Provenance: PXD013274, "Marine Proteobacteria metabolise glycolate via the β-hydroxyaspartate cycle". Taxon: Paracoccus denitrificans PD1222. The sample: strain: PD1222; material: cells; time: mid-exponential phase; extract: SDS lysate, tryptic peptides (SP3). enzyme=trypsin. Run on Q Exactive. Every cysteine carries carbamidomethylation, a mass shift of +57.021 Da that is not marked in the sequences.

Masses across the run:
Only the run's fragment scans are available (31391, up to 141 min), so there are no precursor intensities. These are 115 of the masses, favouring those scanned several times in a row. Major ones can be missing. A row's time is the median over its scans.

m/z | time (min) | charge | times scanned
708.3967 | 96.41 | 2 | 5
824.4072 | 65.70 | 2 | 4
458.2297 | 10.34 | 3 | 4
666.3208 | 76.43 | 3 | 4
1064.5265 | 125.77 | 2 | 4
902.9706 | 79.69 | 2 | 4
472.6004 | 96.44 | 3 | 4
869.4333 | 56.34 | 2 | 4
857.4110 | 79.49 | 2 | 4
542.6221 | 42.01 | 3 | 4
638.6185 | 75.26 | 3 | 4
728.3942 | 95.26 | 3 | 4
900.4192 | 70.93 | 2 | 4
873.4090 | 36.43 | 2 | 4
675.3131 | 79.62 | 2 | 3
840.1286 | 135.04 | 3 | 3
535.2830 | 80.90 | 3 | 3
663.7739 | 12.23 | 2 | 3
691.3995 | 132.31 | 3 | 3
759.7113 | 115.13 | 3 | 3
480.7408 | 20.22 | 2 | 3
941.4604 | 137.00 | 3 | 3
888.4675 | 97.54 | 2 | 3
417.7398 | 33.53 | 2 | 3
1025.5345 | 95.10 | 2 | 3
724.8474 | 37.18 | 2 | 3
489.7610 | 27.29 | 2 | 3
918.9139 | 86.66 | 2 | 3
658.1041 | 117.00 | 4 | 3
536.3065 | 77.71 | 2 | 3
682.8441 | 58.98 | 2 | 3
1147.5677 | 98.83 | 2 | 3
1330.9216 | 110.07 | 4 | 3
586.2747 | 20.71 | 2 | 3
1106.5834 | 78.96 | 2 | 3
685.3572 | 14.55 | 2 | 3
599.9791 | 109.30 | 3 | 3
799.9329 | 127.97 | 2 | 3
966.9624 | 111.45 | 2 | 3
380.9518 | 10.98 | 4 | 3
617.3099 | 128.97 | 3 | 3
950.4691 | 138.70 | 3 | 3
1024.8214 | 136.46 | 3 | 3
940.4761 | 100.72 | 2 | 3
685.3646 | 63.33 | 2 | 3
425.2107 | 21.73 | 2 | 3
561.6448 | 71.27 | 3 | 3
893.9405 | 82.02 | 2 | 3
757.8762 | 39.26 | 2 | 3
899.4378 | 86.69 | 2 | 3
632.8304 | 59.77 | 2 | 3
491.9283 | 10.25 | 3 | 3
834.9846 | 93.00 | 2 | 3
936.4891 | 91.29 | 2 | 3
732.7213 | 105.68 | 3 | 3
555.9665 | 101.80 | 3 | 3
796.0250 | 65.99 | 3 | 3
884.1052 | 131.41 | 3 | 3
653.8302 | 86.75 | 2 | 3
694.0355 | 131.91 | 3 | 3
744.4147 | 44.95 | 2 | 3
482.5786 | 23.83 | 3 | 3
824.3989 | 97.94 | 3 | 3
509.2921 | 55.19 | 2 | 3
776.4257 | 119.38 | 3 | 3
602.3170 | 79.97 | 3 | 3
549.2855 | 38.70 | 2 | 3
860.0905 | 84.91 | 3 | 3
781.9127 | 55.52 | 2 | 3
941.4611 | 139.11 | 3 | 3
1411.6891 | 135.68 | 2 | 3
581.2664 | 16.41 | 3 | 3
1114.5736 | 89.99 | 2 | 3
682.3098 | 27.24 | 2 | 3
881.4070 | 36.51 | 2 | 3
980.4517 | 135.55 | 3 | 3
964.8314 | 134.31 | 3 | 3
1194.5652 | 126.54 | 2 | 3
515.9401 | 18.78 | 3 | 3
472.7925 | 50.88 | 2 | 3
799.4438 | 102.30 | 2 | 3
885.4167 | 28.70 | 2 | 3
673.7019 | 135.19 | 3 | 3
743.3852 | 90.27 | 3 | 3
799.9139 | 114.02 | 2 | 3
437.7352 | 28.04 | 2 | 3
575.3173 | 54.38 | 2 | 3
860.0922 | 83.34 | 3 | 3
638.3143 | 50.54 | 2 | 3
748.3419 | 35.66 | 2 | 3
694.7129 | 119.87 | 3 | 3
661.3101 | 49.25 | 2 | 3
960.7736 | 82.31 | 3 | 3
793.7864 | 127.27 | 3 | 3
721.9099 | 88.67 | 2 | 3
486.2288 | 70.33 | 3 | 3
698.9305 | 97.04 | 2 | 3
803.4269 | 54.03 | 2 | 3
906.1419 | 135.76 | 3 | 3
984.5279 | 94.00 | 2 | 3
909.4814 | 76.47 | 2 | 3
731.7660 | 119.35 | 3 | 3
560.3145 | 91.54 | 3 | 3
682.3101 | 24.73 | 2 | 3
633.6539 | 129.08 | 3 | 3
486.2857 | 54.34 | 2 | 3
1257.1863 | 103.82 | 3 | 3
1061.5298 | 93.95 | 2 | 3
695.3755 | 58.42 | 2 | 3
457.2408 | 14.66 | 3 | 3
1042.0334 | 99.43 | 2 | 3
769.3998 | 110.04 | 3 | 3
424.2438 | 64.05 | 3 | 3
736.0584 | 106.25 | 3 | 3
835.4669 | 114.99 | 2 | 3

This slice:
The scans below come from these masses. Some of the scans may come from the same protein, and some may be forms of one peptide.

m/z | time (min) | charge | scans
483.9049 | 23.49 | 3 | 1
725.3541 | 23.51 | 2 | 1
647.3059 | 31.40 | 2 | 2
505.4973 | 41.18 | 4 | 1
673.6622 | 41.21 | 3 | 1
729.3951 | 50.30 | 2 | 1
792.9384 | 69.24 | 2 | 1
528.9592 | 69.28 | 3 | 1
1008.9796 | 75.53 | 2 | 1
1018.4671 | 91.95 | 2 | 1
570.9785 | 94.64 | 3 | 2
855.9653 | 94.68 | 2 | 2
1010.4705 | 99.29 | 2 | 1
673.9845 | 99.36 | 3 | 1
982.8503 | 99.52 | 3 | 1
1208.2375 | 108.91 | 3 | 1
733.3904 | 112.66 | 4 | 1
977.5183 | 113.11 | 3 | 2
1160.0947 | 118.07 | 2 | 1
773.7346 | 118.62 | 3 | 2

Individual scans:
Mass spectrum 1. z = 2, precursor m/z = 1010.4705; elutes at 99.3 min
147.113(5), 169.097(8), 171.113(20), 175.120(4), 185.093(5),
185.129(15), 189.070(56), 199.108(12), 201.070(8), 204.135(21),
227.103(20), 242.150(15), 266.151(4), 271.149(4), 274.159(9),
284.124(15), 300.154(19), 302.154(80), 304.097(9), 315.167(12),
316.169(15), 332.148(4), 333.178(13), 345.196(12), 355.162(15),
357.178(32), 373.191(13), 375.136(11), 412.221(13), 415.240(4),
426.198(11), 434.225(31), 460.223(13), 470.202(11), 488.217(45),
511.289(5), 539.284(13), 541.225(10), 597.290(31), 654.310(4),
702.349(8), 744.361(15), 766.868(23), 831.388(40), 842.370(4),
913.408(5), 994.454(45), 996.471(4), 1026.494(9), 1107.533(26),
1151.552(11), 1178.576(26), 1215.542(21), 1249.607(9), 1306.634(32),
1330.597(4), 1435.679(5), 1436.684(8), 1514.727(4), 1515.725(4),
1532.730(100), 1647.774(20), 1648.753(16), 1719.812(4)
Candidates:
1. MGLADPEGAALYSFYTEGK 0.99
Protein: Pyridoxal-5'-phosphate-dependent enzyme, beta subunit (Pden_3861, A1B8T3)
Ions assigned: y1+ (147.113) | int GL (171.113) | int LA (185.129) | b2+ (189.070) | int PE-CO (199.108) | y2+ (204.135) | int PE (227.103) | int GLA (242.150) | a3+ (274.159) | int ADP (284.124) | int LAD (300.154) | b3+ (302.154) | y3-H2O+ (315.167) | y3+ (333.178) | a4+ (345.196) | int PEGA (355.162) | int GLAD (357.178) | b4+ (373.191) | int PEGAA (426.198) | y4+ (434.225) | a5+ (460.223) | b5+ (488.217) | int PEGAAL (539.284) | y5+ (597.290) | y6+ (744.361) | y14++ (766.868) | y7+ (831.388) | b9+ (842.370) | b10+ (913.408) | y8+ (994.454) | b11+ (1026.494) | y9+ (1107.533) | y10+ (1178.576) | y11+ (1249.607) | y12+ (1306.634) | y13+ (1435.679) | y13+ 13C (1436.684) | y14-H2O+ (1514.727) | y14-H2O+ 13C (1515.725) | y14+ (1532.730)

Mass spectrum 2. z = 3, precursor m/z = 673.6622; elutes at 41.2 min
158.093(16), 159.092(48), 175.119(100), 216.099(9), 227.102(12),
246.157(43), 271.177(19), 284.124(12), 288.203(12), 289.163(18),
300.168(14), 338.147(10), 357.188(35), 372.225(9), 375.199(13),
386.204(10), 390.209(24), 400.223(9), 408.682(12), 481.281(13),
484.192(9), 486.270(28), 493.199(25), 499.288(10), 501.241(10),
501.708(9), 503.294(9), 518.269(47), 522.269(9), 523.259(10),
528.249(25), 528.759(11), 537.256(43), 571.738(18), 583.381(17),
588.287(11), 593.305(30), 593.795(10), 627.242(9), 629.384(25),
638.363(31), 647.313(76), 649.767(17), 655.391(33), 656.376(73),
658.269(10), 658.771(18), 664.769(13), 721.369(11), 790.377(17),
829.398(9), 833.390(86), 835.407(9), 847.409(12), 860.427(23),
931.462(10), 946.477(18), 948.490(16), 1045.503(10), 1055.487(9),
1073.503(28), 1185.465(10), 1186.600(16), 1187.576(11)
Candidates:
1. EAHLHTTGPEIWEQTGGR 0.99
Protein: Pyridoxal-5'-phosphate-dependent enzyme, beta subunit (Pden_3861, A1B8T3)
Ions assigned: y1-NH3+ (158.093) | Imm-W (159.092) | y1+ (175.119) | int TGG (216.099) | int PE (227.102) | int GPE (284.124) | y3+ (289.163) | b3+ (338.147) | y4+ (390.209) | y7-NH3++ (408.682) | y5-NH3+ (501.241) | y5+ (518.269) | b10-H2O++ (528.249) | b10++ (537.256) | b5+ (588.287) | b11++ (593.795) | y6+ (647.313) | b7+ (790.377) | b8-H2O+ (829.398) | y7+ (833.390) | b8+ (847.409) | y8+ (946.477) | a10+ (1045.503) | b10-H2O+ (1055.487) | b10+ (1073.503)

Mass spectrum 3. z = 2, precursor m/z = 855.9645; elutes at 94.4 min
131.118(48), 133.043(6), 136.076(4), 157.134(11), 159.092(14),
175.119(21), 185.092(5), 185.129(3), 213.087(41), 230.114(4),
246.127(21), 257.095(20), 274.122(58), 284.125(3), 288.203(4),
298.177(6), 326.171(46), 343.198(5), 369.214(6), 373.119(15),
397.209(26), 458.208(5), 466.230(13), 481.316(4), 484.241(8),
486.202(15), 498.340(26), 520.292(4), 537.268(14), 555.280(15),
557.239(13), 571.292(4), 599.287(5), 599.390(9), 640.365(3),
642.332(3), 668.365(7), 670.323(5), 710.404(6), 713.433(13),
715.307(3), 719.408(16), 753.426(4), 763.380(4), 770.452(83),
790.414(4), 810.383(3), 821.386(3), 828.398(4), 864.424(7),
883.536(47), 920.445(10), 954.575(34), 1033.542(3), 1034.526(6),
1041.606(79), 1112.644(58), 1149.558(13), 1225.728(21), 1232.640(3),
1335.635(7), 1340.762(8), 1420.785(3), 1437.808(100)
Candidates:
1. ICPDLASAIGNTPLIR 0.99
Protein: Pyridoxal-5'-phosphate-dependent enzyme, beta subunit (Pden_3861, A1B8T3)
Ions assigned: Imm-C(cam) (133.043) | int LA-CO (157.134) | y1+ (175.119) | int PD-CO (185.092) | int LA (185.129) | int PD (213.087) | int ASA (230.114) | a2+ (246.127) | b2+ (274.122) | y2+ (288.203) | int PDL (326.171) | int LASA (343.198) | int CPD (373.119) | int PDLA (397.209) | a4+ (458.208) | y4-NH3+ (481.316) | int PDLAS (484.241) | b4+ (486.202) | y4+ (498.340) | int PDLASA (555.280) | a5+ (571.292) | b5+ (599.287) | y5+ (599.390) | a6+ (642.332) | b6+ (670.323) | y14-H2O++ (710.404) | y6+ (713.433) | y14++ (719.408) | y7-NH3+ (753.426) | y7+ (770.452) | y15-H2O++ (790.414) | b8-H2O+ (810.383) | b8+ (828.398) | y8+ (883.536) | y9+ (954.575) | y10+ (1041.606) | y11+ (1112.644) | y12+ (1225.728) | y13+ (1340.762) | y14-NH3+ (1420.785) | y14+ (1437.808)

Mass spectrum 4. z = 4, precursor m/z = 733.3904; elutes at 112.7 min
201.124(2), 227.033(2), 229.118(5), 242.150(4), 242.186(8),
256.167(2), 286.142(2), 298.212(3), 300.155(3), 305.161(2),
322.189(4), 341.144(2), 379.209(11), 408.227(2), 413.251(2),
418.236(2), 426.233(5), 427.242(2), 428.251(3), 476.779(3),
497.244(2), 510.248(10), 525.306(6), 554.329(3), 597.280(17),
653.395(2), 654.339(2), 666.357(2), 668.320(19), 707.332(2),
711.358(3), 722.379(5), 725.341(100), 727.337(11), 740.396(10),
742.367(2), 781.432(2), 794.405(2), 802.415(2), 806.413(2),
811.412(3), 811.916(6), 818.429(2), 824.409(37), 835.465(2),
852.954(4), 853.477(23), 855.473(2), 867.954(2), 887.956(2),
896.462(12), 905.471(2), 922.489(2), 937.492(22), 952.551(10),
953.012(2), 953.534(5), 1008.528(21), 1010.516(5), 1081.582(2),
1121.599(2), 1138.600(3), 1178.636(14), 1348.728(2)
Candidates:
1. GELKPGGTIVEGTAGNTGIGLALVGASMGFR 0.99
Protein: Pyridoxal-5'-phosphate-dependent enzyme, beta subunit (Pden_3861, A1B8T3)
Ions assigned: int VE-CO (201.124) | int VE (229.118) | int GLA (242.150) | int LK (242.186) | int VEG (286.142) | int LAL (298.212) | b3+ (300.155) | y2-NH3+ (305.161) | y2+ (322.189) | y3+ (379.209) | b9-H2O++ (418.236) | int PGGTI (426.233) | b9++ (427.242) | b4+ (428.251) | b10++ (476.779) | y4+ (510.248) | b5+ (525.306) | y5+ (597.280) | y14-NH3++ (666.357) | y6+ (668.320) | y7-H2O+ (707.332) | b8-H2O+ (722.379) | y7+ (725.341) | b8+ (740.396) | y17-NH3++ (802.415) | b18-H2O++ (811.412) | b18-NH3++ (811.916) | y8+ (824.409) | b9-H2O+ (835.465) | b9+ (853.477) | b19-H2O++ (867.954) | y19-H2O++ (887.956) | b20-H2O++ (896.462) | b20++ (905.471) | y9+ (937.492) | b10+ (952.551) | b21-H2O++ (953.012) | y10+ (1008.528) | b11+ (1081.582) | y11+ (1121.599) | b12+ (1138.600) | y12+ (1178.636) | y14+ (1348.728)

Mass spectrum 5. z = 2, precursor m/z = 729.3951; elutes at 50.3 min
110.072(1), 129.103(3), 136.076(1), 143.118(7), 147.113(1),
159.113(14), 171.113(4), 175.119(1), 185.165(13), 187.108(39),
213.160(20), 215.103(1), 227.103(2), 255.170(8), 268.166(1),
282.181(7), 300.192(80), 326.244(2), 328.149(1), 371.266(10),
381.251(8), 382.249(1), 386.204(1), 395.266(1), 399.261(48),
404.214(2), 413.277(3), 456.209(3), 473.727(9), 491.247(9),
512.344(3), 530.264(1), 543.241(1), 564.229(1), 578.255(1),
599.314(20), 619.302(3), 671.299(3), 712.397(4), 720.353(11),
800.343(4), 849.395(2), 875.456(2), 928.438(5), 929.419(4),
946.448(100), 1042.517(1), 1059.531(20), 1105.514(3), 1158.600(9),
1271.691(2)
Candidates:
1. SVIVIPETQSQEK 0.99
Protein: Pyridoxal-5'-phosphate-dependent enzyme, beta subunit (Pden_3861, A1B8T3)
Ions assigned: y1-H2O+ (129.103) | y1+ (147.113) | a2+ (159.113) | int VI-CO (185.165) | b2+ (187.108) | int VI (213.160) | int PE (227.103) | b3-H2O+ (282.181) | b3+ (300.192) | int IVI (326.244) | int PET (328.149) | a4+ (371.266) | b4-H2O+ (381.251) | y3-H2O+ (386.204) | b4+ (399.261) | y3+ (404.214) | int PETQ (456.209) | y8++ (473.727) | y4+ (491.247) | b5+ (512.344) | y9++ (530.264) | int PETQS (543.241) | y5+ (619.302) | int PETQSQ (671.299) | y6+ (720.353) | y7+ (849.395) | y8-H2O+ (928.438) | y8-NH3+ (929.419) | y8+ (946.448) | y9+ (1059.531) | y10+ (1158.600) | y11+ (1271.691)

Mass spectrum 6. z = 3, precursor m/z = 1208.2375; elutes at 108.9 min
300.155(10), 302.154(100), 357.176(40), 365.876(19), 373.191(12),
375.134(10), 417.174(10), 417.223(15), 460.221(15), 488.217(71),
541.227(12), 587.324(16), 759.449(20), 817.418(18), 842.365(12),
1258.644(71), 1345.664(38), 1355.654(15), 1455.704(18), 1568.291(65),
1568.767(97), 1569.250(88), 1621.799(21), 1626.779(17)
Against scan 1, the neutral mass is about 1602.76 Da heavier. The peaks in common include that scan's b3+, b4+, b5+ and b9+.
Candidates:
1. MGLADPEGAALYSFYTEGKFESPGSSITEGIGQGR 0.90
Protein: Pyridoxal-5'-phosphate-dependent enzyme, beta subunit (Pden_3861, A1B8T3)
Ions assigned: int LAD (300.155) | b3+ (302.154) | int GLAD (357.176) | b4+ (373.191) | y4+ (417.223) | a5+ (460.221) | b5+ (488.217) | int FYTE (541.227) | y6+ (587.324) | y8+ (817.418) | b9+ (842.365) | y13+ (1258.644) | y14+ (1345.664) | y25++ (1355.654) | y16+ (1621.799)

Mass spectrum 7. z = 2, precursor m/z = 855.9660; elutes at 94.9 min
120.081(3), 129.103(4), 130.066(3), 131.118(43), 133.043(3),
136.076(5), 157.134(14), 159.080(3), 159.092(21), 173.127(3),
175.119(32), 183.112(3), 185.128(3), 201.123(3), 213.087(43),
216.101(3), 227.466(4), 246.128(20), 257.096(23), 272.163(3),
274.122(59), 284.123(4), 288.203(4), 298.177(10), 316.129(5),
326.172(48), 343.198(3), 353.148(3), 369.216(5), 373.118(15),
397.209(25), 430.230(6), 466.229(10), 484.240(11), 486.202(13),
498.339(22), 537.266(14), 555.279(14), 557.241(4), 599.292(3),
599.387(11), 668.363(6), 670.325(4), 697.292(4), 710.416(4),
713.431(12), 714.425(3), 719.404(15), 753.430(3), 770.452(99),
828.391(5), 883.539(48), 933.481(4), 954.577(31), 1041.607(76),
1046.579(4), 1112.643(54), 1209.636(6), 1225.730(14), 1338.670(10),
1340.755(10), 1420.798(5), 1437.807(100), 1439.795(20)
Same precursor as scan 3. Shared peaks include that scan's y8+, y9+, y10+, y11+, y12+, y13+, y14+ and y14++.
Candidates:
1. ICPDLASAIGNTPLIR 0.99
Protein: Pyridoxal-5'-phosphate-dependent enzyme, beta subunit (Pden_3861, A1B8T3)
Ions assigned: Imm-C(cam) (133.043) | int LA-CO (157.134) | y1+ (175.119) | int LA (185.128) | int PD (213.087) | a2+ (246.128) | int LAS (272.163) | b2+ (274.122) | y2+ (288.203) | int PDL (326.172) | int LASA (343.198) | int CPD (373.118) | int PDLA (397.209) | int PDLAS (484.240) | b4+ (486.202) | y4+ (498.339) | int PDLASA (555.279) | b5+ (599.292) | y5+ (599.387) | b6+ (670.325) | y6+ (713.431) | y14++ (719.404) | y7-NH3+ (753.430) | y7+ (770.452) | b8+ (828.391) | y8+ (883.539) | y9+ (954.577) | y10+ (1041.607) | y11+ (1112.643) | y12+ (1225.730) | y13+ (1340.755) | y14+ (1437.807)

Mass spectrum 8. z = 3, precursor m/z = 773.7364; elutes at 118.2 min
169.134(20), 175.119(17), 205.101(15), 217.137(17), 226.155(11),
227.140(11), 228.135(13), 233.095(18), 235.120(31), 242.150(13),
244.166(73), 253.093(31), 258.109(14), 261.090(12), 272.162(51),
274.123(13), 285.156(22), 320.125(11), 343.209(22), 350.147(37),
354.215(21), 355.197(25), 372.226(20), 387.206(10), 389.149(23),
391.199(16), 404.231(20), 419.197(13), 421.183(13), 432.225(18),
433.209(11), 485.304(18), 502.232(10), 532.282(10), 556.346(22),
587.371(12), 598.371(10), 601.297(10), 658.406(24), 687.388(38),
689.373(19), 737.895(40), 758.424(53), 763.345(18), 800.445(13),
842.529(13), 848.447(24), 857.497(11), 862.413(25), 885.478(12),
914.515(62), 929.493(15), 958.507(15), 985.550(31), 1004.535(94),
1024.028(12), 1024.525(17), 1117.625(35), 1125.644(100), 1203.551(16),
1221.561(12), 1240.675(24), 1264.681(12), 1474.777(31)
Candidates:
1. VDGFICAVGSGGTLAGVAMALQPK 0.99
Protein: Pyridoxal-5'-phosphate-dependent enzyme, beta subunit (Pden_3861, A1B8T3)
Ions assigned: y2-H2O+ (226.155) | y2-NH3+ (227.140) | int AVG (228.135) | int LAG (242.150) | y2+ (244.166) | int GTL (272.162) | int AMA (274.123) | int DGF (320.125) | y3-H2O+ (354.215) | y3-NH3+ (355.197) | y3+ (372.226) | int AMAL (387.206) | a4+ (391.199) | b4+ (419.197) | int DGFI (433.209) | y4+ (485.304) | b5+ (532.282) | y5+ (556.346) | y6+ (687.388) | y7+ (758.424) | b7+ (763.345) | y8+ (857.497) | b8+ (862.413) | y9+ (914.515) | y10+ (985.550) | b13-H2O+ (1203.551) | b13+ (1221.561)

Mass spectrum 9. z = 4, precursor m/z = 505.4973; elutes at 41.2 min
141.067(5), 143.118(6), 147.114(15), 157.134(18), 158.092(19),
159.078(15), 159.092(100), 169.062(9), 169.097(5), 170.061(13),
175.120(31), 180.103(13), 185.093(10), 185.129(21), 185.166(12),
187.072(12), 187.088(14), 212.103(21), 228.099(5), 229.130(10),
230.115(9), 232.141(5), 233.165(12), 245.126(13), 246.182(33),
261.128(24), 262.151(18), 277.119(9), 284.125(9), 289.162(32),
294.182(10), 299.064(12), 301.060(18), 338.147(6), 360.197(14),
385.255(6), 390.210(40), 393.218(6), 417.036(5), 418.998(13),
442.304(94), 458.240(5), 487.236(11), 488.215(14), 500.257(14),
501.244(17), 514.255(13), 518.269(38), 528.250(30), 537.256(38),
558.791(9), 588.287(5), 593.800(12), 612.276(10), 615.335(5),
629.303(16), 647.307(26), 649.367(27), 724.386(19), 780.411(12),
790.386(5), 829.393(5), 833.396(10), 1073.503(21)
The same neutral mass as scan 2, at another charge and at about the same time. Shared peaks include scan 2's b10++, b11++, y1+, y3+, y4+, y5+, y6+ and y7+.
Candidates:
1. EAHLHTTGPEIWEQTGGR 0.99
Protein: Pyridoxal-5'-phosphate-dependent enzyme, beta subunit (Pden_3861, A1B8T3)
Ions assigned: int TG-H2O (141.067) | y1-NH3+ (158.092) | int TG (159.078) | Imm-W (159.092) | y1+ (175.120) | int QT-H2O (212.103) | int QT (230.115) | y2+ (232.141) | int GPE (284.125) | y3+ (289.162) | b3+ (338.147) | y4+ (390.210) | y5-H2O+ (500.257) | b13+++ (501.244) | y5+ (518.269) | b10-H2O++ (528.250) | b10++ (537.256) | b5+ (588.287) | b11++ (593.800) | y6-H2O+ (629.303) | y6+ (647.307) | b7+ (790.386) | b8-H2O+ (829.393) | y7+ (833.396) | b10+ (1073.503)

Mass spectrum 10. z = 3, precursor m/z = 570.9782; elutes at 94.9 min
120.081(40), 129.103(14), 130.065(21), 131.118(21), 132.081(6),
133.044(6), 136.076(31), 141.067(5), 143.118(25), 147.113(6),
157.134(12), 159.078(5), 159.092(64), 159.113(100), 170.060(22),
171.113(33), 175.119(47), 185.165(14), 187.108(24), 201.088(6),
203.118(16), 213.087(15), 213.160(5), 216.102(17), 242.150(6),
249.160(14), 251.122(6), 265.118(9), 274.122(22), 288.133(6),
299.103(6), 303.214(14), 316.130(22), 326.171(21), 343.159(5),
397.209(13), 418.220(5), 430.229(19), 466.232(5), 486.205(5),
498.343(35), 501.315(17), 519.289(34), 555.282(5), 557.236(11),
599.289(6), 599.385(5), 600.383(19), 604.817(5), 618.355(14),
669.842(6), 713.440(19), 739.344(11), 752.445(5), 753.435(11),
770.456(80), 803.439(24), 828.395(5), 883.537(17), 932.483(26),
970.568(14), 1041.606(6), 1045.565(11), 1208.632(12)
The same neutral mass as scan 3, at another charge and at about the same time. The peaks in common include that scan's b8+, y1+, y4+, y5+, y6+, y7+, y8+ and y10+.
Candidates:
1. ICPDLASAIGNTPLIR 0.99
Protein: Pyridoxal-5'-phosphate-dependent enzyme, beta subunit (Pden_3861, A1B8T3)
Ions assigned: Imm-C(cam) (133.044) | y1+ (175.119) | int AIG (242.150) | b2+ (274.122) | int PDL (326.171) | int PDLA (397.209) | b4+ (486.205) | y4+ (498.343) | int PDLASA (555.282) | b5+ (599.289) | y5+ (599.385) | y6+ (713.440) | b7-H2O+ (739.344) | y7-H2O+ (752.445) | y7-NH3+ (753.435) | y7+ (770.456) | b8+ (828.395) | y8+ (883.537) | y10+ (1041.606)
Further peaks fit a co-eluting peptide: SVWEYLENAVSEKR (3+, m/z 570.62): b2+ (187.108) | y2+ (303.214) | y4+ (519.289) | y5+ (618.355) | y7+ (803.439) | y8+ (932.483) | y9+ (1045.565) | y10+ (1208.632)

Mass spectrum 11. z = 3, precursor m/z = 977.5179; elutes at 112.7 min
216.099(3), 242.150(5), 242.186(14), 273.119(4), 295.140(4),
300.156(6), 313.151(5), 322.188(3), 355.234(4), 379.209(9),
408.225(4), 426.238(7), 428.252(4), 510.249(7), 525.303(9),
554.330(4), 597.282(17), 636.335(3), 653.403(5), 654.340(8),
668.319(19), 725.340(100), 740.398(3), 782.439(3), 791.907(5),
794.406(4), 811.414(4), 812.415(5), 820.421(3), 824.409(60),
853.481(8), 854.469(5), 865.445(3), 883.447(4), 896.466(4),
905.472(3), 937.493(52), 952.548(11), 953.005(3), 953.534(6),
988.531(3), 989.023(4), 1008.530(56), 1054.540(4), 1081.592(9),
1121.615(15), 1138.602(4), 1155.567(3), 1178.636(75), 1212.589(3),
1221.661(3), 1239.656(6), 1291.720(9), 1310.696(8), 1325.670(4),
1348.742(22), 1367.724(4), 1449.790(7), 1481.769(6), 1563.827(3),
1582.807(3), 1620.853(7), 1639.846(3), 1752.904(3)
The same neutral mass as scan 4, at another charge and at about the same time. The peaks in common include that scan's y6+, y7+, y8+, y9+, y10+, y11+, y12+ and y14+.
Candidates:
1. GELKPGGTIVEGTAGNTGIGLALVGASMGFR 0.99
Protein: Pyridoxal-5'-phosphate-dependent enzyme, beta subunit (Pden_3861, A1B8T3)
Ions assigned: int NT (216.099) | int GLA (242.150) | int LK (242.186) | int GNT (273.119) | b3+ (300.156) | int PGGT (313.151) | y2+ (322.188) | int IGLA (355.234) | y3+ (379.209) | int PGGTI (426.238) | b4+ (428.252) | y4+ (510.249) | b5+ (525.303) | y5+ (597.282) | y6+ (668.319) | y7+ (725.340) | b8+ (740.398) | b17++ (791.907) | b18-H2O++ (811.414) | b18++ (820.421) | y8+ (824.409) | b9+ (853.481) | b20-H2O++ (896.466) | b20++ (905.472) | y9+ (937.493) | b10+ (952.548) | b21-H2O++ (953.005) | b22-H2O++ (988.531) | b22-NH3++ (989.023) | y10+ (1008.530) | b11+ (1081.592) | y11+ (1121.615) | b12+ (1138.602) | y12+ (1178.636) | b13+ (1239.656) | y13+ (1291.720) | b14+ (1310.696) | y14+ (1348.742) | b15+ (1367.724) | y15+ (1449.790) | b16+ (1481.769) | y16+ (1563.827) | b17+ (1582.807) | y17+ (1620.853) | b19+ (1752.904)

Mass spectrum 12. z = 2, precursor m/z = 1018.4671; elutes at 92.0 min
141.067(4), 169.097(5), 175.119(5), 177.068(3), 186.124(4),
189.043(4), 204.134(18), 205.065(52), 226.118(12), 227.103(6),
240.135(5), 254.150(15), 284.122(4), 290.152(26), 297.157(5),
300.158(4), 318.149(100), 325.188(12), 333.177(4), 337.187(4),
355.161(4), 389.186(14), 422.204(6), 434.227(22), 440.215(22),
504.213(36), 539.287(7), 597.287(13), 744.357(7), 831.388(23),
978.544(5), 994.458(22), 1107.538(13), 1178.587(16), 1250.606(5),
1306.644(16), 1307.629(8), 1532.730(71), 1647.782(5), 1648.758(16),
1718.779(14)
Compared with scan 1, the neutral mass is about 15.99 Da heavier. Shared peaks include scan 1's y5+, y6+, y7+, y8+, y9+, y10+, y12+ and y14+. Moved by the same mass: scan 1's b2+ to 205.065, b3+ to 318.149, b4+ to 389.186, b5+ to 504.213.
Candidates:
1. M[Oxidation]GLADPEGAALYSFYTEGK 0.99
Protein: Pyridoxal-5'-phosphate-dependent enzyme, beta subunit (Pden_3861, A1B8T3)
Ions assigned: b2-CH4SO+ (141.067) | a2+ (177.068) | y2-H2O+ (186.124) | y2+ (204.134) | b2+ (205.065) | int PE (227.103) | b3-CH4SO+ (254.150) | int ADP (284.122) | a3+ (290.152) | int LAD (300.158) | b3+ (318.149) | b4-CH4SO+ (325.188) | y3+ (333.177) | int PEGA (355.161) | b4+ (389.186) | y4+ (434.227) | b5-CH4SO+ (440.215) | b5+ (504.213) | int PEGAAL (539.287) | y5+ (597.287) | y6+ (744.357) | y7+ (831.388) | y8+ (994.458) | y9+ (1107.538) | y10+ (1178.587) | y12+ (1306.644) | y14+ (1532.730) | y16+ (1718.779)

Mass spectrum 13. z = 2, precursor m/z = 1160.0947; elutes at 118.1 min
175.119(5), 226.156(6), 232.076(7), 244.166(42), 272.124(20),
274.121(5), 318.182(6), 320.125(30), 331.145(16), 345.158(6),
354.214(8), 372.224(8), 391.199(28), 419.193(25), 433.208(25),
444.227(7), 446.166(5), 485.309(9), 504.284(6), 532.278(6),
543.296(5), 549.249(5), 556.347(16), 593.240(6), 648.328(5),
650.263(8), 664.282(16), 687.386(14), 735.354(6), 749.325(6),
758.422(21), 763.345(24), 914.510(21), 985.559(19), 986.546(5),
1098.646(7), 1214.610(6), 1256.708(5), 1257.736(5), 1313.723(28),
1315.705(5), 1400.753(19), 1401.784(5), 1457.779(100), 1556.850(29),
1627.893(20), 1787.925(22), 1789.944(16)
Same neutral mass as scan 8, in a different charge state and at about the same time. Recurring here: that scan's y2+, y3+, y4+, y5+, y6+, y7+, y9+ and y10+.
Candidates:
1. VDGFICAVGSGGTLAGVAMALQPK 0.99
Protein: Pyridoxal-5'-phosphate-dependent enzyme, beta subunit (Pden_3861, A1B8T3)
Ions assigned: y2-H2O+ (226.156) | int CA (232.076) | y2+ (244.166) | b3+ (272.124) | int IC (274.121) | int GFI (318.182) | int DGF (320.125) | int CAV (331.145) | int ICA (345.158) | y3-H2O+ (354.214) | y3+ (372.224) | a4+ (391.199) | b4+ (419.193) | int DGFI (433.208) | int ICAV (444.227) | y4+ (485.309) | a5+ (504.284) | b5+ (532.278) | y5+ (556.347) | y6+ (687.386) | a7+ (735.354) | y7+ (758.422) | b7+ (763.345) | y9+ (914.510) | y10+ (985.559) | y11+ (1098.646) | y13+ (1256.708) | y14+ (1313.723) | y15+ (1400.753) | y16+ (1457.779) | y17+ (1556.850) | y18+ (1627.893) | y19+ (1787.925)

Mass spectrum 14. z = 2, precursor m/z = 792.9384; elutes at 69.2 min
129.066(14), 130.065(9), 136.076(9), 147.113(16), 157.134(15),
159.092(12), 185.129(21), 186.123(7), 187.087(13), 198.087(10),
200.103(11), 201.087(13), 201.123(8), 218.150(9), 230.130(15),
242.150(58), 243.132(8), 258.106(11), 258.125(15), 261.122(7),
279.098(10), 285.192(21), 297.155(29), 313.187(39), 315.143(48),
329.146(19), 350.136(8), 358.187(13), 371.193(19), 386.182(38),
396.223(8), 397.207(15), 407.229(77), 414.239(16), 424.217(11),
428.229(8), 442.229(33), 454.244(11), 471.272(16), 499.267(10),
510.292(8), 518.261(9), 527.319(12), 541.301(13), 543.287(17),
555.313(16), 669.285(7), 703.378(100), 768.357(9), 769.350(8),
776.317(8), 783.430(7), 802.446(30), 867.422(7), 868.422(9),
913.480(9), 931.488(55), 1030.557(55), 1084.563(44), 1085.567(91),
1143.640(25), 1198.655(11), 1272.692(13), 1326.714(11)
Candidates:
1. LAGAELVEVPAQPYK 0.99
Protein: Pyridoxal-5'-phosphate-dependent enzyme, beta subunit (Pden_3861, A1B8T3)
Ions assigned: int AG (129.066) | Imm-Y (136.076) | y1+ (147.113) | a2+ (157.134) | b2+ (185.129) | int AQ (200.103) | int AE (201.087) | b3+ (242.150) | int EL (243.132) | int GAE (258.106) | int PY (261.122) | a4+ (285.192) | int PAQ (297.155) | b4+ (313.187) | int AGAE (329.146) | int GAEL (371.193) | int VPAQ (396.223) | int EVPA (397.207) | y3+ (407.229) | b5-H2O+ (424.217) | b5+ (442.229) | y4-NH3+ (518.261) | a6+ (527.319) | b6+ (555.313) | y6+ (703.378) | b8+ (783.430) | y7+ (802.446) | y8-H2O+ (913.480) | y8+ (931.488) | y9+ (1030.557) | y10+ (1143.640) | y11+ (1272.692)

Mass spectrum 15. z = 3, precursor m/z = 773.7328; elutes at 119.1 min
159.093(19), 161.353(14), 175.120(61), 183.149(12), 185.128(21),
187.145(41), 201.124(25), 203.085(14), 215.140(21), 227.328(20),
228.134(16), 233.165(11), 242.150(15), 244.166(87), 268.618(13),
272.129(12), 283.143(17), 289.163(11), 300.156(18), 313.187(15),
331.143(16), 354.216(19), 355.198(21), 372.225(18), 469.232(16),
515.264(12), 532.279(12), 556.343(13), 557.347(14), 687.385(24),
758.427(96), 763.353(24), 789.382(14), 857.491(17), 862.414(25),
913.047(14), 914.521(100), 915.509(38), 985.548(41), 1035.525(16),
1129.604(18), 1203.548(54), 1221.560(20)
Same neutral mass as scan 13, in a different charge state. The peaks in common include that scan's b7+, y2+, y3+, y5+, y6+, y7+, y9+ and y10+.
Candidates:
1. VDGFICAVGSGGTLAGVAMALQPK 0.99
Protein: Pyridoxal-5'-phosphate-dependent enzyme, beta subunit (Pden_3861, A1B8T3)
Ions assigned: int LA (185.128) | int TL-CO (187.145) | int AM (203.085) | int TL (215.140) | int AVG (228.134) | int LQ (242.150) | y2+ (244.166) | b3+ (272.129) | int ALQ (313.187) | int CAV (331.143) | y3-H2O+ (354.216) | y3-NH3+ (355.198) | y3+ (372.225) | b5+ (532.279) | y5+ (556.343) | y6+ (687.385) | y7+ (758.427) | b7+ (763.353) | y8+ (857.491) | b8+ (862.414) | y9+ (914.521) | y10+ (985.548) | b13-H2O+ (1203.548) | b13+ (1221.560)

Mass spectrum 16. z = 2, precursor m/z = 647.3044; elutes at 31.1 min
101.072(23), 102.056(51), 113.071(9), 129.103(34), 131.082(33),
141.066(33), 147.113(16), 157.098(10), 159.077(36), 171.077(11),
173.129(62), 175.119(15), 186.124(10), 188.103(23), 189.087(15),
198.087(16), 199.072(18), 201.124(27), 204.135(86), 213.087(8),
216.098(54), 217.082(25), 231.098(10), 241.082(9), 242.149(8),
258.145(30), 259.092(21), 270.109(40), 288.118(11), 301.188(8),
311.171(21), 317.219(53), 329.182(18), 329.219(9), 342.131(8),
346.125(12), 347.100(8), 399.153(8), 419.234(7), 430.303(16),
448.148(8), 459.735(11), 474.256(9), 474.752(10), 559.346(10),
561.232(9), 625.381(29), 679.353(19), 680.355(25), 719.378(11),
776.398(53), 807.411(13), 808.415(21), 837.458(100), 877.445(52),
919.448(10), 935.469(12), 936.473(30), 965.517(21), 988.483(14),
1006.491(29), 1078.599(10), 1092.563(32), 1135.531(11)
Candidates:
1. ASEETGCEILGK 0.99
Protein: Pyridoxal-5'-phosphate-dependent enzyme, beta subunit (Pden_3861, A1B8T3)
Ions assigned: Imm-E (102.056) | y1-H2O+ (129.103) | a2+ (131.082) | b2-H2O+ (141.066) | y1+ (147.113) | b2+ (159.077) | y2-H2O+ (186.124) | y2+ (204.135) | b3-H2O+ (270.109) | b3+ (288.118) | y3+ (317.219) | int SEE (346.125) | int GCE (347.100) | b4-H2O+ (399.153) | y4+ (430.303) | int ETGC (448.148) | y5+ (559.346) | y6+ (719.378) | y7+ (776.398) | y8+ (877.445) | y9-H2O+ (988.483) | y9+ (1006.491) | y10+ (1135.531)
Further peaks fit a co-eluting peptide: TVGVQQGTAQFR (2+, m/z 646.35): y1+ (175.119) | b2+ (201.124) | b3+ (258.145) | y6+ (679.353) | y7+ (807.411) | y8+ (935.469)

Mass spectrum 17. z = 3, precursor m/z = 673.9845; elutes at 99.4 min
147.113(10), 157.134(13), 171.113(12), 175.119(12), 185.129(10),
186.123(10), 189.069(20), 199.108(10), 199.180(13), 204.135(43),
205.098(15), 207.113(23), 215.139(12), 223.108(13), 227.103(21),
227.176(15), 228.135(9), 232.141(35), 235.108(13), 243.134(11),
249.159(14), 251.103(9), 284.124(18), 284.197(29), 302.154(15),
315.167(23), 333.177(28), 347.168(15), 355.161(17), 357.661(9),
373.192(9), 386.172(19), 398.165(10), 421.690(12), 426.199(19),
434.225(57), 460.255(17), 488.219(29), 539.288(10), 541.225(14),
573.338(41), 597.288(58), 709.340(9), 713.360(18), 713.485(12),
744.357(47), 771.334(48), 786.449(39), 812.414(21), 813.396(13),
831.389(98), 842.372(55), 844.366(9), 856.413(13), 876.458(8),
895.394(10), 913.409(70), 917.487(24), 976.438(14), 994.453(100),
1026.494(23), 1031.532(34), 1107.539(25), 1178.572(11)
Same neutral mass as scan 1, in a different charge state and at about the same time. The peaks in common include that scan's y3+, y4+, y5+, y6+, y7+, y8+, y9+ and y10+.
Candidates:
1. MGLADPEGAALYSFYTEGK 0.99
Protein: Pyridoxal-5'-phosphate-dependent enzyme, beta subunit (Pden_3861, A1B8T3)
Ions assigned: y1+ (147.113) | int LA-CO (157.134) | int GL (171.113) | int LA (185.129) | y2-H2O+ (186.123) | b2+ (189.069) | int PE-CO (199.108) | y2+ (204.135) | int SF-CO (207.113) | int YS-CO (223.108) | int PE (227.103) | int SF (235.108) | int YS (251.103) | int ADP (284.124) | b3+ (302.154) | y3-H2O+ (315.167) | y3+ (333.177) | int PEGA (355.161) | b4+ (373.192) | int PEGAA (426.199) | y4+ (434.225) | b5+ (488.219) | y5+ (597.288) | y13-H2O++ (709.340) | y6+ (744.357) | b8+ (771.334) | y7+ (831.389) | b9+ (842.372) | b10-H2O+ (895.394) | b10+ (913.409) | y8-H2O+ (976.438) | y8+ (994.453) | b11+ (1026.494) | y9+ (1107.539) | y10+ (1178.572)
Further peaks fit a co-eluting peptide: FGLNMNVLIDGR (2+, m/z 674.86): y1+ (175.119) | b2+ (205.098) | y2+ (232.141) | y3+ (347.168) | y4+ (460.255) | y5+ (573.338) | y7+ (786.449) | y8+ (917.487) | y9+ (1031.532)

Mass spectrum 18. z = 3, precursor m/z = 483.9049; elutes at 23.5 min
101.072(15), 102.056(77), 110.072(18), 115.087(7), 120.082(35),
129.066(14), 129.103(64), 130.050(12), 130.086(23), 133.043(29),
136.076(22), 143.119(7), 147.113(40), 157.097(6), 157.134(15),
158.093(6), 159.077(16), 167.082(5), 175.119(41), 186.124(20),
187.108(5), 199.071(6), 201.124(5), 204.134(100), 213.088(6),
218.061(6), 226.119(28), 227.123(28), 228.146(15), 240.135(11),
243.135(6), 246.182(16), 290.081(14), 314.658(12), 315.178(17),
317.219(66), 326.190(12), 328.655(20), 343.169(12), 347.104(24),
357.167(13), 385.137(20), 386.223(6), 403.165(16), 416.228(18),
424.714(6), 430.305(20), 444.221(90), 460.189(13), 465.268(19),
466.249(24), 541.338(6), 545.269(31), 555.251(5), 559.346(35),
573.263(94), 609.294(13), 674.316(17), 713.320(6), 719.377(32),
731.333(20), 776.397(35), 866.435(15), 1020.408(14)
Relative to scan 16, the neutral mass is about 156.10 Da heavier. Shared peaks include scan 16's y1+, y2+, y3+, y4+, y5+, y6+ and y7+. Moved by the same mass: that scan's b2+ to 315.178 (b3+ here), b3+ to 444.221 (b4+ here).
Candidates:
1. RASEETGCEILGK 0.99
Protein: Pyridoxal-5'-phosphate-dependent enzyme, beta subunit (Pden_3861, A1B8T3)
Ions assigned: Imm-E (102.056) | y1-H2O+ (129.103) | y1-NH3+ (130.086) | Imm-C(cam) (133.043) | y1+ (147.113) | b3++ (158.093) | int AS (159.077) | y2-H2O+ (186.124) | y2-NH3+ (187.108) | y2+ (204.134) | int GC (218.061) | b2+ (228.146) | int EI (243.135) | int CE (290.081) | b3+ (315.178) | y3+ (317.219) | b6-H2O++ (328.655) | int GCE (347.104) | b7-H2O++ (357.167) | int CEI (403.165) | a4+ (416.228) | y4+ (430.305) | b4+ (444.221) | int GCEI (460.189) | y5-H2O+ (541.338) | a5+ (545.269) | b5-H2O+ (555.251) | y5+ (559.346) | b5+ (573.263) | b6+ (674.316) | b7-H2O+ (713.320) | y6+ (719.377) | b7+ (731.333) | y7+ (776.397) | b9+ (1020.408)

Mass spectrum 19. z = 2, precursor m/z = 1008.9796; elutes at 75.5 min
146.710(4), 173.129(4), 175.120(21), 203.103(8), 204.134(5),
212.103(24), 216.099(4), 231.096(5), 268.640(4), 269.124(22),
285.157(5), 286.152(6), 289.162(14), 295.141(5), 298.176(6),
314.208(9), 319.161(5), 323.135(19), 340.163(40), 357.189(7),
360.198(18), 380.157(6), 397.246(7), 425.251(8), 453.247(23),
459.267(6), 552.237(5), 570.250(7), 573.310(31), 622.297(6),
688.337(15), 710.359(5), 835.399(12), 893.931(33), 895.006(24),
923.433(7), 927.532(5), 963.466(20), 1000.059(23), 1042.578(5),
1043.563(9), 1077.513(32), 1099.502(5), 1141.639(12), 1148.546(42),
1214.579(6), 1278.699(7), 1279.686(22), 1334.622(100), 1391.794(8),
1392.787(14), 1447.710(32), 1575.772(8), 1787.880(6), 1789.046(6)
Candidates:
1. TEPNGAIWANQFDNVANR 0.99
Protein: Pyridoxal-5'-phosphate-dependent enzyme, beta subunit (Pden_3861, A1B8T3)
Ions assigned: y1+ (175.120) | a2+ (203.103) | int PN (212.103) | b2+ (231.096) | int PNG (269.124) | int NVA (285.157) | y2+ (289.162) | int PNGA (340.163) | y3+ (360.198) | int PNGAI (453.247) | y4+ (459.267) | b6-H2O+ (552.237) | b6+ (570.250) | y5+ (573.310) | y6+ (688.337) | y7+ (835.399) | y16++ (893.931) | b9-NH3+ (923.433) | y8+ (963.466) | y9+ (1077.513) | y10+ (1148.546) | y11+ (1334.622) | y12+ (1447.710) | y14+ (1575.772)

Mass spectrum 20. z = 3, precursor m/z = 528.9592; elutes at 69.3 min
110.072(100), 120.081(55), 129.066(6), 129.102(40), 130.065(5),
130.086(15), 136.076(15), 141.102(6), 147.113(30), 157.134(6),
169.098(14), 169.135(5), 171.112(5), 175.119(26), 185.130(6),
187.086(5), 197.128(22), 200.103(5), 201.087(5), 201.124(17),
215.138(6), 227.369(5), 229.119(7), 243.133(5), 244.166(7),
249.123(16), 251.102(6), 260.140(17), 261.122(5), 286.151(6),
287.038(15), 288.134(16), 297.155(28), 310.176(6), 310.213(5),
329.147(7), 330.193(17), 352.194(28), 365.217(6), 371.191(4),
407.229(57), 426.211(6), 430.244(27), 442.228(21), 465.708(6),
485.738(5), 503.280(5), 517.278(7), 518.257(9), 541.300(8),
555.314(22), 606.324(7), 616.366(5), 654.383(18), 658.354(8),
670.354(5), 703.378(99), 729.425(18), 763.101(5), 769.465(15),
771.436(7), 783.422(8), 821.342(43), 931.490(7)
The same neutral mass as scan 14, in a different charge state and at about the same time. Shared peaks include scan 14's b2+, b5+, b6+, b8+, y1+, y3+, y6+ and y8+.
Candidates:
1. LAGAELVEVPAQPYK 0.99
Protein: Pyridoxal-5'-phosphate-dependent enzyme, beta subunit (Pden_3861, A1B8T3)
Ions assigned: y1-H2O+ (129.102) | y1-NH3+ (130.086) | Imm-Y (136.076) | y1+ (147.113) | a2+ (157.134) | b2+ (185.130) | int AGA (200.103) | int PAQ (297.155) | y2+ (310.176) | int AGAE (329.147) | y6++ (352.194) | int GAEL (371.191) | y3+ (407.229) | b5+ (442.228) | y4-H2O+ (517.278) | y4-NH3+ (518.257) | b6+ (555.314) | y5+ (606.324) | b7+ (654.383) | y6+ (703.378) | b8+ (783.422) | y8+ (931.490)

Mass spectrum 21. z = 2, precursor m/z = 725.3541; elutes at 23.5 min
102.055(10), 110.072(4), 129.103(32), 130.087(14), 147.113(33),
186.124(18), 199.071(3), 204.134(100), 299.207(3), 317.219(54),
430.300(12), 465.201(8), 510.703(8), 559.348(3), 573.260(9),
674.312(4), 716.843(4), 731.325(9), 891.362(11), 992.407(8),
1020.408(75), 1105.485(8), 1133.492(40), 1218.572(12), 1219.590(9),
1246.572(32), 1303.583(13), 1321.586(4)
Same neutral mass as scan 18, in a different charge state and at about the same time. Recurring here: scan 18's b6+, b7+, b9+, y1+, y2+, y3+, y4+ and y5+.
Candidates:
1. RASEETGCEILGK 0.99
Protein: Pyridoxal-5'-phosphate-dependent enzyme, beta subunit (Pden_3861, A1B8T3)
Ions assigned: Imm-E (102.055) | y1-H2O+ (129.103) | y1-NH3+ (130.087) | y1+ (147.113) | y2-H2O+ (186.124) | y2+ (204.134) | y3-H2O+ (299.207) | y3+ (317.219) | y4+ (430.300) | b9++ (510.703) | y5+ (559.348) | b5+ (573.260) | b6+ (674.312) | prec-NH3++ (716.843) | b7+ (731.325) | b8+ (891.362) | a9+ (992.407) | b9+ (1020.408) | b10+ (1133.492) | a11+ (1218.572) | b11+ (1246.572) | b12+ (1303.583)

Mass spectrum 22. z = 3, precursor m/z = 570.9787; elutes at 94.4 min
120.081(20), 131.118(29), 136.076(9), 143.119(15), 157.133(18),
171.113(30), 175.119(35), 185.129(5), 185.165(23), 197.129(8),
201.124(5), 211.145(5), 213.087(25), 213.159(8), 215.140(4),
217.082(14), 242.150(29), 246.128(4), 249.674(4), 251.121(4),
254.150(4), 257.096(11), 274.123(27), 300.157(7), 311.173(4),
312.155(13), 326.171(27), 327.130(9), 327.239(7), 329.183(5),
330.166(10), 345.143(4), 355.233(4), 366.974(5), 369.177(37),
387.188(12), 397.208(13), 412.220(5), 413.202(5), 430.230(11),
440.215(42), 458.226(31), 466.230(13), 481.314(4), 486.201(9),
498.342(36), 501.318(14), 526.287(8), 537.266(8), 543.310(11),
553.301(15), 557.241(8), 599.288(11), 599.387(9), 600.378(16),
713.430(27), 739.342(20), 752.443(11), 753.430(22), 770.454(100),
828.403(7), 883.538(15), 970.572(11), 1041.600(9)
Same neutral mass as scan 3, in a different charge state and at about the same time. Recurring here: scan 3's b8+, y1+, y4+, y5+, y6+, y7+, y8+ and y10+.
Candidates:
1. ICPDLASAIGNTPLIR 0.99
Protein: Pyridoxal-5'-phosphate-dependent enzyme, beta subunit (Pden_3861, A1B8T3)
Ions assigned: y1+ (175.119) | int AIG (242.150) | a2+ (246.128) | y4++ (249.674) | b2+ (274.123) | int DLA (300.157) | int PDL (326.171) | int SAIG (329.183) | int DLAS (387.188) | int PDLA (397.208) | y4-NH3+ (481.314) | b4+ (486.201) | y4+ (498.342) | b5+ (599.288) | y5+ (599.387) | y6+ (713.430) | b7-H2O+ (739.342) | y7-H2O+ (752.443) | y7-NH3+ (753.430) | y7+ (770.454) | b8+ (828.403) | y8+ (883.538) | y10+ (1041.600)

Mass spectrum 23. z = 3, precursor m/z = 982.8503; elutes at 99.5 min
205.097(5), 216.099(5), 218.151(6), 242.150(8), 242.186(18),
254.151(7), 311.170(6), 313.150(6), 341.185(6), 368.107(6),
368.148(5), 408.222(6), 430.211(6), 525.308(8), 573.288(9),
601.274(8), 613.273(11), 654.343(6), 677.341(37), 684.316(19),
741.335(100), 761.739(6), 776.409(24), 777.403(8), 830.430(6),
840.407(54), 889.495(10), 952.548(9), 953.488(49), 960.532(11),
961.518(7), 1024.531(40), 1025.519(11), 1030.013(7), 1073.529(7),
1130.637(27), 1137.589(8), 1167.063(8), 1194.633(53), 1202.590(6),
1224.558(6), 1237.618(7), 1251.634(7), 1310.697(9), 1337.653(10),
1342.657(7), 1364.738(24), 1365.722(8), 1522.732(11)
Against scan 4, this peptide measures about 16.00 Da heavier. Shared peaks include scan 4's b5+ and b10+. Moved by the same mass: scan 4's y5+ to 613.273, y6+ to 684.316, y7+ to 741.335, y8+ to 840.407, y9+ to 953.488.
Candidates:
1. GELKPGGTIVEGTAGNTGIGLALVGASM[Oxidation]GFR 0.90
Protein: Pyridoxal-5'-phosphate-dependent enzyme, beta subunit (Pden_3861, A1B8T3)
Ions assigned: int GF (205.097) | int NT (216.099) | int GLA (242.150) | int LK (242.186) | b5-H2O++ (254.151) | b7-H2O++ (311.170) | int PGGT (313.150) | b5+ (525.308) | y5+ (613.273) | y7-CH4SO+ (677.341) | y6+ (684.316) | y7+ (741.335) | y8-CH4SO+ (776.409) | y8+ (840.407) | y9-CH4SO+ (889.495) | b10+ (952.548) | y9+ (953.488) | y10-CH4SO+ (960.532) | prec-CH4SO+++ (961.518) | y10+ (1024.531) | y12-CH4SO+ (1130.637) | y12+ (1194.633) | y27-NH3++ (1251.634) | b14+ (1310.697) | y14+ (1364.738)

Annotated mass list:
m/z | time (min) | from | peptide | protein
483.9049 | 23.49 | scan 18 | RASEETGCEILGK | Pyridoxal-5'-phosphate-dependent enzyme, beta subunit (A1B8T3)
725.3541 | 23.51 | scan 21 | RASEETGCEILGK | Pyridoxal-5'-phosphate-dependent enzyme, beta subunit (A1B8T3)
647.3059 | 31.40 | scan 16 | ASEETGCEILGK | Pyridoxal-5'-phosphate-dependent enzyme, beta subunit (A1B8T3)
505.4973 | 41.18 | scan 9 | EAHLHTTGPEIWEQTGGR | Pyridoxal-5'-phosphate-dependent enzyme, beta subunit (A1B8T3)
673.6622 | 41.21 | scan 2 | EAHLHTTGPEIWEQTGGR | Pyridoxal-5'-phosphate-dependent enzyme, beta subunit (A1B8T3)
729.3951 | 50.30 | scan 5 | SVIVIPETQSQEK | Pyridoxal-5'-phosphate-dependent enzyme, beta subunit (A1B8T3)
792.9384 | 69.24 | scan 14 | LAGAELVEVPAQPYK | Pyridoxal-5'-phosphate-dependent enzyme, beta subunit (A1B8T3)
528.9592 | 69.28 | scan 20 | LAGAELVEVPAQPYK | Pyridoxal-5'-phosphate-dependent enzyme, beta subunit (A1B8T3)
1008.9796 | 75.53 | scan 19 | TEPNGAIWANQFDNVANR | Pyridoxal-5'-phosphate-dependent enzyme, beta subunit (A1B8T3)
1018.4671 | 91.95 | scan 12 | M[Oxidation]GLADPEGAALYSFYTEGK | Pyridoxal-5'-phosphate-dependent enzyme, beta subunit (A1B8T3)
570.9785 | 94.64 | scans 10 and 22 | ICPDLASAIGNTPLIR | Pyridoxal-5'-phosphate-dependent enzyme, beta subunit (A1B8T3)
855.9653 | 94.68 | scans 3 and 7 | ICPDLASAIGNTPLIR | Pyridoxal-5'-phosphate-dependent enzyme, beta subunit (A1B8T3)
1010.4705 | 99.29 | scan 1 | MGLADPEGAALYSFYTEGK | Pyridoxal-5'-phosphate-dependent enzyme, beta subunit (A1B8T3)
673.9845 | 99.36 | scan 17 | MGLADPEGAALYSFYTEGK | Pyridoxal-5'-phosphate-dependent enzyme, beta subunit (A1B8T3)
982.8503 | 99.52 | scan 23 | GELKPGGTIVEGTAGNTGIGLALVGASM[Oxidation]GFR | Pyridoxal-5'-phosphate-dependent enzyme, beta subunit (A1B8T3)
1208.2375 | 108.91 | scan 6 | MGLADPEGAALYSFYTEGKFESPGSSITEGIGQGR | Pyridoxal-5'-phosphate-dependent enzyme, beta subunit (A1B8T3)
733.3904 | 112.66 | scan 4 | GELKPGGTIVEGTAGNTGIGLALVGASMGFR | Pyridoxal-5'-phosphate-dependent enzyme, beta subunit (A1B8T3)
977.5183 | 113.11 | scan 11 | GELKPGGTIVEGTAGNTGIGLALVGASMGFR | Pyridoxal-5'-phosphate-dependent enzyme, beta subunit (A1B8T3)
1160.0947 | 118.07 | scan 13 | VDGFICAVGSGGTLAGVAMALQPK | Pyridoxal-5'-phosphate-dependent enzyme, beta subunit (A1B8T3)
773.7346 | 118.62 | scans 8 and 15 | VDGFICAVGSGGTLAGVAMALQPK | Pyridoxal-5'-phosphate-dependent enzyme, beta subunit (A1B8T3)

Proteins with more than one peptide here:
- Scans 1, 2, 3, 4, 5, 6, 7, 8, 9, 10, 11, 12, 13, 14, 15, 16, 17, 18, 19, 20, 21, 22 and 23: 11 peptides of Pyridoxal-5'-phosphate-dependent enzyme, beta subunit (Pden_3861, A1B8T3). These scans cover residues 3-18, 21-33, 59-102, 108-122, 141-200 and 204-238 of its 343 residues.